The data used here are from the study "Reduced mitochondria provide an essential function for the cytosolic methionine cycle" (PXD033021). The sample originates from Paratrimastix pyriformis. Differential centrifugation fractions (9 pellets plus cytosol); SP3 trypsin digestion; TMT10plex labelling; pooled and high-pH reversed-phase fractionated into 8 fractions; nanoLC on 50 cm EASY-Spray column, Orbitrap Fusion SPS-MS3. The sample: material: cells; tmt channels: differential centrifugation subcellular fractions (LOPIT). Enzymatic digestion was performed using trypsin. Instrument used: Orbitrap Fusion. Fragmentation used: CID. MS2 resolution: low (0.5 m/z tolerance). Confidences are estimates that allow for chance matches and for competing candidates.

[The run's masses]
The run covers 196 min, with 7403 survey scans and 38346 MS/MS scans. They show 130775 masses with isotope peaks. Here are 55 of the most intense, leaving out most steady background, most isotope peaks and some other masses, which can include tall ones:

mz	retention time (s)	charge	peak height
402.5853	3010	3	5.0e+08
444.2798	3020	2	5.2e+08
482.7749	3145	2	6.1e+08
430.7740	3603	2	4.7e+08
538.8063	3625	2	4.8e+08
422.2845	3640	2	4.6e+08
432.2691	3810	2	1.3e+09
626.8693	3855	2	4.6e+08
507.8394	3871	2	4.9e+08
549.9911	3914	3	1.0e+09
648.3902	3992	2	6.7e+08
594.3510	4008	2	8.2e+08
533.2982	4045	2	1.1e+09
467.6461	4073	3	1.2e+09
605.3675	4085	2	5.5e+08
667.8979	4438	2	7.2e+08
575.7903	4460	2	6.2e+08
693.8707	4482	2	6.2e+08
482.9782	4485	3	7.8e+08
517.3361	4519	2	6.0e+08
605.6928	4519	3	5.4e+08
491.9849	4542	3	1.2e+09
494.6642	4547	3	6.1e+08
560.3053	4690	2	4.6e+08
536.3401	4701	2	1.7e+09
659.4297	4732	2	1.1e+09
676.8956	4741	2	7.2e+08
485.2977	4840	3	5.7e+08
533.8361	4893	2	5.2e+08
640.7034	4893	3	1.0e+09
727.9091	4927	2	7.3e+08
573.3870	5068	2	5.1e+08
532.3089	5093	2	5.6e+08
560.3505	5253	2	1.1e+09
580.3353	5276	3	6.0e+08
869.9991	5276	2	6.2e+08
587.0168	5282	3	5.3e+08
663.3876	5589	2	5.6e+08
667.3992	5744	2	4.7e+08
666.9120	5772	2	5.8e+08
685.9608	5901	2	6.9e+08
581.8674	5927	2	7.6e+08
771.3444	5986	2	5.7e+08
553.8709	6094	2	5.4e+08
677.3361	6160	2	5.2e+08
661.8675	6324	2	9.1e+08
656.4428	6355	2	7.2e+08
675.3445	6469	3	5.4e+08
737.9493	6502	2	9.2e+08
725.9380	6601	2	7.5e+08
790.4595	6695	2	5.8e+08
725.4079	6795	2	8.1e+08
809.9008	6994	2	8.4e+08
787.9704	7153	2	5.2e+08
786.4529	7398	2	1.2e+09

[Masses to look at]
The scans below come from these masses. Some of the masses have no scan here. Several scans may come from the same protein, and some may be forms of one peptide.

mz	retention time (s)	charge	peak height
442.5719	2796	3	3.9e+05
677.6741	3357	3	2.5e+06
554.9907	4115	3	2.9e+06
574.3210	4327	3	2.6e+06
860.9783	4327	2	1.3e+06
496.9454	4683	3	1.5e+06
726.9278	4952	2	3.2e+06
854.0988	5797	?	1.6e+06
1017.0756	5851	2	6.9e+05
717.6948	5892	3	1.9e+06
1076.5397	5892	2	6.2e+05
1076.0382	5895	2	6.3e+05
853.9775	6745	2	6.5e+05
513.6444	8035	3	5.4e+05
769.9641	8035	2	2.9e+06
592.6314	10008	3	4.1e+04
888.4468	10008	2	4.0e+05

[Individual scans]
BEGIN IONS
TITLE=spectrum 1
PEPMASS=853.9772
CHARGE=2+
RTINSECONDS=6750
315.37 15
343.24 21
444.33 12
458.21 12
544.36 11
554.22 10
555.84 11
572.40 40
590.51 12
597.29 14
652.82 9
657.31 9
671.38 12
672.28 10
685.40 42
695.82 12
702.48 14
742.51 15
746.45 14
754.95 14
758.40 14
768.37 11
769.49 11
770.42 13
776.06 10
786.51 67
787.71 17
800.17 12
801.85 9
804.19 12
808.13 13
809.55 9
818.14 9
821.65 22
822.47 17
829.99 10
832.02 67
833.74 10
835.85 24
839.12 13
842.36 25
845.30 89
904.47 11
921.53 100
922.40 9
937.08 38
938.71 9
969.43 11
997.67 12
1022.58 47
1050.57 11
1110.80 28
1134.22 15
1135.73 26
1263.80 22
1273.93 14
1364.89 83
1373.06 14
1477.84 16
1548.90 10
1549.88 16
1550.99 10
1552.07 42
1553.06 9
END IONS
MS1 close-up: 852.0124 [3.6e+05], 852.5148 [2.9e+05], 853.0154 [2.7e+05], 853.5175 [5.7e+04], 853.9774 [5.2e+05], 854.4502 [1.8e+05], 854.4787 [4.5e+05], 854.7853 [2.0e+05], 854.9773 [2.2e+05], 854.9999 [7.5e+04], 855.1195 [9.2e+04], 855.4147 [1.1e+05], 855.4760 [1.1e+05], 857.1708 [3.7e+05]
Ions assigned:
y4: 597.29
y7: 921.53
y8: 1022.58
y9: 1135.73
y10: 1263.80
y11: 1364.89
b1: 343.24
b2: 444.33
b3: 572.40
b4: 685.40
b5: 786.51
b7: 997.67
b8: 1110.80
b9: 1273.93
b10: 1373.06
y7-NH3: 904.47
a1: 315.37
a3: 544.36
parent-H2O^2: 845.30
y7 M+1: 922.40
Potential peptides: {"[TMT6plex]-LTQLTPNIYVC[Carbamidomethyl]R": "secure"}

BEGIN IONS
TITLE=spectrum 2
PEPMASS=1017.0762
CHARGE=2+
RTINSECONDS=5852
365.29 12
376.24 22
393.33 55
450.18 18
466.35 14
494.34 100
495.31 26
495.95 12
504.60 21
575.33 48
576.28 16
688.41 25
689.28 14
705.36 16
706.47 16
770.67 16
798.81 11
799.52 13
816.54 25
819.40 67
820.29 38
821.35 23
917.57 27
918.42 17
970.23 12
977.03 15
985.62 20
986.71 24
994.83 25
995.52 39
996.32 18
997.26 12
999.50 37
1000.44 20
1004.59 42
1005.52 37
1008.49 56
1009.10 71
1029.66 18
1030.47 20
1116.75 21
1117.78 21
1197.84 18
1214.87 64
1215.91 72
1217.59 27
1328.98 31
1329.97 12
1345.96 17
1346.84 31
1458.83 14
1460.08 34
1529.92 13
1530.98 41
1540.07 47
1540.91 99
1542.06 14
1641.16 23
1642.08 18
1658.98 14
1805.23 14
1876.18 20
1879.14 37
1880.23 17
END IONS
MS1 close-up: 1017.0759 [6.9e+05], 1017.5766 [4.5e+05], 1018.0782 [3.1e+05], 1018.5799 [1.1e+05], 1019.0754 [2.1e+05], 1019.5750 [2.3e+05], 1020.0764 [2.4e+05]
Ions assigned:
y1: 376.24
y3: 575.33
y5: 816.54
y6: 917.57
y7: 1004.59
y8: 1117.78
y9: 1214.87
y10: 1328.98
y12: 1540.07
y12^2: 770.67
y13: 1641.16
b1: 393.33
b2: 494.34
b4: 705.36
b5: 819.40
b7: 1029.66
b8: 1116.75
b9: 1217.59
b11: 1458.83
b12: 1529.92
y5-NH3: 799.52
a1: 365.29
a2: 466.35
y4 or b4-NH3: 688.41
parent-H2O^2: 1008.49
b2 M+1: 495.31
y3 M+1: 576.28
b5 M+1: 820.29
y6 M+1: 918.42
y10 M+1: 1329.97
y13 M+1: 1642.08
Potential peptides: {"[TMT6plex]-YTPNNPLSTQIAQK[TMT6plex]": "secure"}

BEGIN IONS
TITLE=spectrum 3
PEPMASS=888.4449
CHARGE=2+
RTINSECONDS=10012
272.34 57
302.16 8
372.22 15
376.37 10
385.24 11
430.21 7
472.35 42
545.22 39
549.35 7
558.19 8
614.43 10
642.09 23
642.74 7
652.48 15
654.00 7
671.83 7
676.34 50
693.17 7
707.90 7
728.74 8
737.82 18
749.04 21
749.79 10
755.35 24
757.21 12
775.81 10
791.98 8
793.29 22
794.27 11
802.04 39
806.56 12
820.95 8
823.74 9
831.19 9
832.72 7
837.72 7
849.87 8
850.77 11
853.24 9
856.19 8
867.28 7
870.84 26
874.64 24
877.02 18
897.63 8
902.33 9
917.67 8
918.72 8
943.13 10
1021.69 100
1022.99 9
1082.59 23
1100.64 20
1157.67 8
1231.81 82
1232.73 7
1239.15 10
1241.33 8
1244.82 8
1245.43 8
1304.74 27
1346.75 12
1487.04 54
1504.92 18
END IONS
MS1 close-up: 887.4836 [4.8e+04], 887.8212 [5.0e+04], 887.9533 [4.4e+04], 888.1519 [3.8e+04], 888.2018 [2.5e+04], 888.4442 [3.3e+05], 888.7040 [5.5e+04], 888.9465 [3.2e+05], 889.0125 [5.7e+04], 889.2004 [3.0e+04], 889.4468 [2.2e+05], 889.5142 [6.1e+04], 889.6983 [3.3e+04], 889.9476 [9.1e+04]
Ions assigned:
y2: 272.34
y3: 385.24
y4: 472.35
y6: 676.34
y7: 823.74
y9: 1021.69
y11: 1231.81
y12: 1346.75
y14^2: 802.04
b2: 302.16
b3: 430.21
b4: 545.22
b5: 642.09
b6: 755.35
b9: 1100.64
b10: 1157.67
b11: 1304.74
b13: 1504.92
y7-NH3: 806.56
b9-H2O: 1082.59
a5: 614.43
y11 M+1: 1232.73
Potential peptides: {"[Acetyl]-MQQDPLPTFGFSIPR": "secure"}

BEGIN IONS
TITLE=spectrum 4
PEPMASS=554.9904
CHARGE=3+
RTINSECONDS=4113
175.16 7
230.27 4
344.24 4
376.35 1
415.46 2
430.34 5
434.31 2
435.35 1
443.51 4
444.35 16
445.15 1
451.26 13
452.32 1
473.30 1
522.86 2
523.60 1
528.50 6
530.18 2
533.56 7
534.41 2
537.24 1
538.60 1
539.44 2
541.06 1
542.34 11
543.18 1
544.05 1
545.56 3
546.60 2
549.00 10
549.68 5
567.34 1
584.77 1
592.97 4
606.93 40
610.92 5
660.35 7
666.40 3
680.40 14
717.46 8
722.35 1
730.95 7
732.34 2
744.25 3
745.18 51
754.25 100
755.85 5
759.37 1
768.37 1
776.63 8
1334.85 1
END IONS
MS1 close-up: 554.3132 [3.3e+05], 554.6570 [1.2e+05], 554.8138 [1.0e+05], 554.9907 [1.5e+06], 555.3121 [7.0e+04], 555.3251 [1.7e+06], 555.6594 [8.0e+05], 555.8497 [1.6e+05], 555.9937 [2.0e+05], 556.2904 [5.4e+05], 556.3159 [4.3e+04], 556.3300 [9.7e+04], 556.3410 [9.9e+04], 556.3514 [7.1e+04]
Ions assigned:
y1: 175.16
y3: 451.26
y8^2: 610.92
y9^2: 660.35
b1: 344.24
b2: 443.51
b4^2: 444.35
b6^2: 542.34
b7^2: 606.93
b8^2: 680.40
b9^2: 745.18
b6-H2O^2: 533.56
parent-H2O^3: 549.00
y3 M+1: 452.32
Potential peptides: {"[TMT6plex]-NVSK[TMT6plex]PVEFER": "secure"}

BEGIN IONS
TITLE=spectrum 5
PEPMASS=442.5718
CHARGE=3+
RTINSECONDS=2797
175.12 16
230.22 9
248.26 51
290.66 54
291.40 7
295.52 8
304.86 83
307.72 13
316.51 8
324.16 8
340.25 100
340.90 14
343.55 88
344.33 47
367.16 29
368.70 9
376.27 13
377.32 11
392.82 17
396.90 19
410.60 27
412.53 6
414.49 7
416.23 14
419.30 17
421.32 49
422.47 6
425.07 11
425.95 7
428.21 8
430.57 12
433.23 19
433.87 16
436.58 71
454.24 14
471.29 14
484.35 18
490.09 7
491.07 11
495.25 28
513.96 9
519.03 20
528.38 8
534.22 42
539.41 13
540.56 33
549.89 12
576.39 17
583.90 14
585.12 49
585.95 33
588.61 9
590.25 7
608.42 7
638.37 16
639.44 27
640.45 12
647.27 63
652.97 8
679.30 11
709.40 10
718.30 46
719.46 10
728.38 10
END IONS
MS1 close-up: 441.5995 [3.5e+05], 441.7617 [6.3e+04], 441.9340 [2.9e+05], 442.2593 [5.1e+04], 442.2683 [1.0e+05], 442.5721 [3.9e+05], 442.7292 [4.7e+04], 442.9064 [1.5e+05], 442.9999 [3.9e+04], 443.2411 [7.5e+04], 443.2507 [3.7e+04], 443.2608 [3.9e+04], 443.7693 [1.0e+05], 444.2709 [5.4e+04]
Ions assigned:
y1: 175.12
y3: 419.30
y4: 534.22
y5: 647.27
y5^2: 324.16
y6: 718.30
y7^2: 416.23
b1: 367.16
b2: 495.25
b2^2: 248.26
b3: 608.42
b3^2: 304.86
b4: 679.30
b4^2: 340.25
b5^2: 396.90
b6^2: 454.24
b7^2: 519.03
b8^2: 576.39
b3-H2O: 590.25
parent-H2O^3: 436.58
y6 M+1: 719.46
Potential peptides: {"[TMT6plex]-HQLALDEDR": "secure"}

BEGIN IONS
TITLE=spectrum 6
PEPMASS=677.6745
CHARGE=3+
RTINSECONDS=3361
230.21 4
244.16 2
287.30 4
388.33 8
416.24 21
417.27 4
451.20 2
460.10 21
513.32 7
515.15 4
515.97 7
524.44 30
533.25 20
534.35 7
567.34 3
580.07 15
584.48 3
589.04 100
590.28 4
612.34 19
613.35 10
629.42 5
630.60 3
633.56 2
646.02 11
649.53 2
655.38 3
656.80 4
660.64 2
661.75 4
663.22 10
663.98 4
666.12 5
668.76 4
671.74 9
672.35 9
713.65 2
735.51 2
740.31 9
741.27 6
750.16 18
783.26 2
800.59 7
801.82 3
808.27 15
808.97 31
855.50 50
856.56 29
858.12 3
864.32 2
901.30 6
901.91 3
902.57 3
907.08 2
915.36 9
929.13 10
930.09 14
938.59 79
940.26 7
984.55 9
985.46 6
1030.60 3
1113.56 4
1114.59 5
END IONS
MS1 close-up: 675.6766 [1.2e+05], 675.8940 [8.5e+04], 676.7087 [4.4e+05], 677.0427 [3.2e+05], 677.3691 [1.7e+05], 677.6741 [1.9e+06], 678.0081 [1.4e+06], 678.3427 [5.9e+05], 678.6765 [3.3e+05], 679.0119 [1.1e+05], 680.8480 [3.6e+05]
Ions assigned:
y4: 533.25
y7^2: 460.10
y8^2: 524.44
y9^2: 589.04
y13^2: 808.27
b1: 287.30
b2: 416.24
b3: 513.32
b4: 612.34
b5: 740.31
b7: 984.55
b8: 1113.56
b11^2: 750.16
b14^2: 929.13
a2: 388.33
b13^2 or b6: 855.50
b2 M+1: 417.27
y4 M+1: 534.35
b4 M+1: 613.35
b5 M+1: 741.27
b7 M+1: 985.46
Potential peptides: {"[TMT6plex]-GEPVQDEETQRPNFR": "secure"}

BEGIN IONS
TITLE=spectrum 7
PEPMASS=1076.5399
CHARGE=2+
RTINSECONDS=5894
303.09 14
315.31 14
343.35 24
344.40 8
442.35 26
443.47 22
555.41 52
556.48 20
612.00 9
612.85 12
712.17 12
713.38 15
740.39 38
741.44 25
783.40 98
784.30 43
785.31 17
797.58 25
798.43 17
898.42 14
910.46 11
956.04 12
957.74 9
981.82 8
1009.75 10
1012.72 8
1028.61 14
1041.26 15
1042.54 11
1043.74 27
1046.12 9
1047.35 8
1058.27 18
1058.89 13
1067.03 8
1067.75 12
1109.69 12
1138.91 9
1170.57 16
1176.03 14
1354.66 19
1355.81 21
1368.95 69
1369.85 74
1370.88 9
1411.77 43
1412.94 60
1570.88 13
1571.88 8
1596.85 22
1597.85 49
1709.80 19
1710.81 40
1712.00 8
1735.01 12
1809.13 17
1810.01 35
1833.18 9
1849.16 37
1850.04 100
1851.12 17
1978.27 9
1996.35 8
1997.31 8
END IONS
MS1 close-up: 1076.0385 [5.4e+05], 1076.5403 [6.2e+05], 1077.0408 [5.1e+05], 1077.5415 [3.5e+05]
Ions assigned:
y2: 303.09
y5: 712.17
y6: 783.40
y7: 898.42
y9: 1042.54
y11: 1170.57
y13: 1354.66
y14: 1411.77
y16: 1596.85
y17: 1709.80
y18: 1809.13
b1: 343.35
b2: 442.35
b3: 555.41
b5: 740.39
b6: 797.58
b8: 981.82
b10: 1109.69
b13: 1368.95
b15: 1570.88
b17: 1849.16
a1: 315.31
parent-H2O^2: 1067.03
b3 M+1: 556.48
y6 M+1: 784.30
b13 M+1: 1369.85
b15 M+1: 1571.88
Potential peptides: {"[TMT6plex]-IVLGQGPSGASGDAMYDQR isolated at M+1": "secure"}

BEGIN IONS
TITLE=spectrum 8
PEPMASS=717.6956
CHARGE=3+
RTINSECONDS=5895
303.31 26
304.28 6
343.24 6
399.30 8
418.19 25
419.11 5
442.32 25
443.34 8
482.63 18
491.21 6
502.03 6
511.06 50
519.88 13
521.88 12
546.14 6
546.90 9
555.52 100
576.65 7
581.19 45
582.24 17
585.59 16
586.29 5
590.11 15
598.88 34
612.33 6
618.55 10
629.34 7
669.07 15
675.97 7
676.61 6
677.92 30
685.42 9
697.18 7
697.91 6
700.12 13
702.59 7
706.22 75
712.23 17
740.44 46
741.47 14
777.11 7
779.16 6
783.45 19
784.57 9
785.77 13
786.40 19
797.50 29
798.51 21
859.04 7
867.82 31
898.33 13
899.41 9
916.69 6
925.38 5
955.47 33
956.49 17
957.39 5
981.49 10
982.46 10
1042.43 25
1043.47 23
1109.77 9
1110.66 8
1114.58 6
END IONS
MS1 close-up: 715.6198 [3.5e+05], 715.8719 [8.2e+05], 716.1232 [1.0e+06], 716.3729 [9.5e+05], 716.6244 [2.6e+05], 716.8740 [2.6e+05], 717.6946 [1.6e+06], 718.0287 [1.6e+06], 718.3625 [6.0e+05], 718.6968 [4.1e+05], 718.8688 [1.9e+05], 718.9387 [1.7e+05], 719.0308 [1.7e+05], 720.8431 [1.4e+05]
Ions assigned:
y2: 303.31
y3: 418.19
y4: 581.19
y5: 712.23
y6: 783.45
y7: 898.33
y8: 955.47
y9: 1042.43
y9^2: 521.88
y11^2: 585.59
y12^2: 629.34
y13^2: 677.92
y14^2: 706.22
b1: 343.24
b2: 442.32
b4: 612.33
b5: 740.44
b6: 797.50
b8: 981.49
b9^2: 519.88
b10: 1109.77
b11^2: 598.88
b15^2: 786.40
b16^2: 867.82
b9-H2O^2: 511.06
b11-H2O^2: 590.11
b12-H2O^2: 618.55
b13-H2O^2: 675.97
b15-H2O^2: 777.11
b10^2 or b3: 555.52
y3 M+1: 419.11
b2 M+1: 443.34
y4 M+1: 582.24
b5 M+1: 741.47
y6 M+1: 784.57
y7 M+1: 899.41
y8 M+1: 956.49
Potential peptides: {"[TMT6plex]-IVLGQGPSGASGDAMYDQR": "secure"}

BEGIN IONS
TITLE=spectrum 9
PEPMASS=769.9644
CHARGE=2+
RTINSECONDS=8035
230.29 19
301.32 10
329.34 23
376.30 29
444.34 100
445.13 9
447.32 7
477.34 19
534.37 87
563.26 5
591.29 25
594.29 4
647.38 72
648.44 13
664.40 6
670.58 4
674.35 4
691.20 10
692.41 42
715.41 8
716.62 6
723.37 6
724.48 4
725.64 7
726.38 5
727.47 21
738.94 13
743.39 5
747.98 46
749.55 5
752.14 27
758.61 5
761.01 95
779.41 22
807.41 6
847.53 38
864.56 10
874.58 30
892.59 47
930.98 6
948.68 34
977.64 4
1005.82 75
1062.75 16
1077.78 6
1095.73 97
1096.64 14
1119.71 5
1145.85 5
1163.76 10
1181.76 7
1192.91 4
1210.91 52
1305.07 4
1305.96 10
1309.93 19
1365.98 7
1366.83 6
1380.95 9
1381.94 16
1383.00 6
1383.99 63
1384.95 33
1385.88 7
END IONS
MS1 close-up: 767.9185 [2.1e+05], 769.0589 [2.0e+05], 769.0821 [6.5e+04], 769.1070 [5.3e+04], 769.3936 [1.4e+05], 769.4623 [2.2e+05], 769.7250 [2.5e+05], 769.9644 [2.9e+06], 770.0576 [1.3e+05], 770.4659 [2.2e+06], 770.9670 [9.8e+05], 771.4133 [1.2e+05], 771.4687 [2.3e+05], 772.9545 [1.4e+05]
Ions assigned:
y1: 376.30
y2: 477.34
y3: 534.37
y4: 647.38
y6: 847.53
y7: 948.68
y8: 1095.73
y9: 1210.91
b1: 329.34
b2: 444.34
b3: 591.29
b4: 692.41
b5: 779.41
b6: 892.59
b7: 1005.82
b8: 1062.75
b9: 1163.76
y8-H2O: 1077.78
b4-H2O: 674.35
b6-H2O: 874.58
b9-H2O: 1145.85
a1: 301.32
a3: 563.26
a4: 664.40
a6: 864.56
a7: 977.64
parent-H2O^2: 761.01
y4 M+1: 648.44
y8 M+1: 1096.64
Potential peptides: {"[TMT6plex]-VDFTSILGTK[TMT6plex]": "secure"}

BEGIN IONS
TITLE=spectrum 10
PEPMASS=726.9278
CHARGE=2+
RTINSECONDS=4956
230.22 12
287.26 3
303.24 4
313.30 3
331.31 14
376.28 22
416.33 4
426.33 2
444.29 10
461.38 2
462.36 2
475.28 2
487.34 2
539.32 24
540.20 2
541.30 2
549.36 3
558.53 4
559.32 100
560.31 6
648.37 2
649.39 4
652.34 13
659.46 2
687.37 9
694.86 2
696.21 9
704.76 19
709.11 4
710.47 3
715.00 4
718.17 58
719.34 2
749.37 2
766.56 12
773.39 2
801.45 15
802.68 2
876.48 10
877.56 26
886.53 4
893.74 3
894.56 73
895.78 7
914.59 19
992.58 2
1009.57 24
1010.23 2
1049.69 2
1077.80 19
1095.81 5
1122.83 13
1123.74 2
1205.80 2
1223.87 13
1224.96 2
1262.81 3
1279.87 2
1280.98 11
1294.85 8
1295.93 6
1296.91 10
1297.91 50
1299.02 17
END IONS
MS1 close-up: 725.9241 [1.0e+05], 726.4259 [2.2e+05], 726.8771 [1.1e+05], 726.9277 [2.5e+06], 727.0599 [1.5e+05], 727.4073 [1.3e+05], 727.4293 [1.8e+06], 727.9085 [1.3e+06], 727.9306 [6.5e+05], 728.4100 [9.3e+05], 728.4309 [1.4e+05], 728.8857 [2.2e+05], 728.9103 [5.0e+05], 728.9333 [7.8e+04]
Ions assigned:
y1: 376.28
y2: 539.32
y3: 652.34
y4: 766.56
y5: 894.56
y6: 1009.57
y7: 1122.83
b1: 331.31
b2: 444.29
b3: 559.32
b4: 687.37
b5: 801.45
b6: 914.59
y4-NH3: 749.37
y5-NH3: 877.56
y6-NH3: 992.58
b2-H2O: 426.33
b3-H2O: 541.30
a1: 303.24
a2: 416.33
a6: 886.53
a7: 1049.69
parent-H2O^2: 718.17
y2 M+1: 540.20
b3 M+1: 560.31
y7 M+1: 1123.74
Potential peptides: {"[TMT6plex]-TIDQNLYK[TMT6plex]": "secure"}

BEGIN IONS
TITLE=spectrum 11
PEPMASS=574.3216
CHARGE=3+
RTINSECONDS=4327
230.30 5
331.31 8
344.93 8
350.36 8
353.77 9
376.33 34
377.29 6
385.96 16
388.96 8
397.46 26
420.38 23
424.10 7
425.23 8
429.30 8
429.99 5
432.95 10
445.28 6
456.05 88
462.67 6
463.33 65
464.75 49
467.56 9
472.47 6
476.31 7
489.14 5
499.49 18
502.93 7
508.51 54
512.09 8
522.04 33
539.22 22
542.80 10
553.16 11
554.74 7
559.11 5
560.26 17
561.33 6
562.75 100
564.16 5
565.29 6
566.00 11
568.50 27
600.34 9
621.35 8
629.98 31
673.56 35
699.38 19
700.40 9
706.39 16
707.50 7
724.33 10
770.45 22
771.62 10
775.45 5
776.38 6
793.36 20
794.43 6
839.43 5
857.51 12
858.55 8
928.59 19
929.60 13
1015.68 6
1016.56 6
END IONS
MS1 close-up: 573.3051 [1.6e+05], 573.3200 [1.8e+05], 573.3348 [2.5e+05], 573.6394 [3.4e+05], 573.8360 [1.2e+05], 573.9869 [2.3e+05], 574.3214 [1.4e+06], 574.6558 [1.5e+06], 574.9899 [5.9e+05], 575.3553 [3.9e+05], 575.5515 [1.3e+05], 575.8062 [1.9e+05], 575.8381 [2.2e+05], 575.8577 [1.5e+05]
Ions assigned:
y1: 376.33
y2: 463.33
y4: 706.39
y4^2: 353.77
y5: 793.36
y5^2: 397.46
y6^2: 432.95
y7^2: 476.31
y8^2: 512.09
b3: 600.34
b4: 699.38
b4^2: 350.36
b5: 770.45
b6: 857.51
b6^2: 429.30
b7: 928.59
b7^2: 464.75
b8: 1015.68
b8^2: 508.51
b10^2: 629.98
b11^2: 673.56
y2-H2O: 445.28
y3-H2O: 560.26
y5-H2O: 775.45
y5-NH3: 776.38
b6-H2O^2: 420.38
b7-H2O^2: 456.05
b8-H2O^2: 499.49
a1: 331.31
parent-H2O^3: 568.50
y1 M+1: 377.29
b4 M+1: 700.40
y4 M+1: 707.50
b5 M+1: 771.62
y5 M+1: 794.43
b6 M+1: 858.55
b7 M+1: 929.60
Potential peptides: {"[TMT6plex]-EQLVASASQDSK[TMT6plex]": "secure"}

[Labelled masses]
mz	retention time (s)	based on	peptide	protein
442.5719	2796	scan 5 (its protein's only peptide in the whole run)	[TMT6plex]-HQLALDEDR	Uncharacterized protein (A0ABQ8UE75) (rests on one peptide)
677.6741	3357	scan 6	[TMT6plex]-GEPVQDEETQRPNFR	Cleavage stimulation factor 50 kDa subunit (A0ABQ8UK13)
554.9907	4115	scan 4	[TMT6plex]-NVSK[TMT6plex]PVEFER	SNW/SKI-interacting protein A (A0ABQ8UUV9)
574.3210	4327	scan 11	[TMT6plex]-EQLVASASQDSK[TMT6plex]	Cleavage stimulation factor 50 kDa subunit (A0ABQ8UK13)
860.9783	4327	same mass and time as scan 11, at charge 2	[TMT6plex]-EQLVASASQDSK[TMT6plex]	Cleavage stimulation factor 50 kDa subunit (A0ABQ8UK13)
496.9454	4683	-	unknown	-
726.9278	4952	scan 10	[TMT6plex]-TIDQNLYK[TMT6plex]	Cleavage stimulation factor 50 kDa subunit (A0ABQ8UK13)
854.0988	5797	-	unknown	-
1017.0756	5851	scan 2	[TMT6plex]-YTPNNPLSTQIAQK[TMT6plex]	SNW/SKI-interacting protein A (A0ABQ8UUV9)
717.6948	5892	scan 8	[TMT6plex]-IVLGQGPSGASGDAMYDQR	SNW/SKI-interacting protein A (A0ABQ8UUV9)
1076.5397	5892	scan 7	[TMT6plex]-IVLGQGPSGASGDAMYDQR isolated at M+1	SNW/SKI-interacting protein A (A0ABQ8UUV9)
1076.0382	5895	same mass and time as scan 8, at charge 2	[TMT6plex]-IVLGQGPSGASGDAMYDQR	SNW/SKI-interacting protein A (A0ABQ8UUV9)
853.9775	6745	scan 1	[TMT6plex]-LTQLTPNIYVC[Carbamidomethyl]R	proteasome endopeptidase complex (A0ABQ8UHD8)
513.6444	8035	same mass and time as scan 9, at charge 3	[TMT6plex]-VDFTSILGTK[TMT6plex]	SNW/SKI-interacting protein A (A0ABQ8UUV9)
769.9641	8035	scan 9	[TMT6plex]-VDFTSILGTK[TMT6plex]	SNW/SKI-interacting protein A (A0ABQ8UUV9)
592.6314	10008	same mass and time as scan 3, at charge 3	[Acetyl]-MQQDPLPTFGFSIPR	Cleavage stimulation factor 50 kDa subunit (A0ABQ8UK13)
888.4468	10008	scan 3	[Acetyl]-MQQDPLPTFGFSIPR	Cleavage stimulation factor 50 kDa subunit (A0ABQ8UK13)

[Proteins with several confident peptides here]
- Scans 2, 4, 7, 8 and 9: 4 peptides of SNW/SKI-interacting protein A (PAPYR_106, A0ABQ8UUV9). These scans cover residues 48-57, 125-138, 369-387 and 432-441 of its 473 residues.
- Scans 3, 6, 10 and 11: 4 peptides of Cleavage stimulation factor 50 kDa subunit (PAPYR_5772, A0ABQ8UK13). These scans cover residues 1-23, 158-172 and 190-201 of its 514 residues.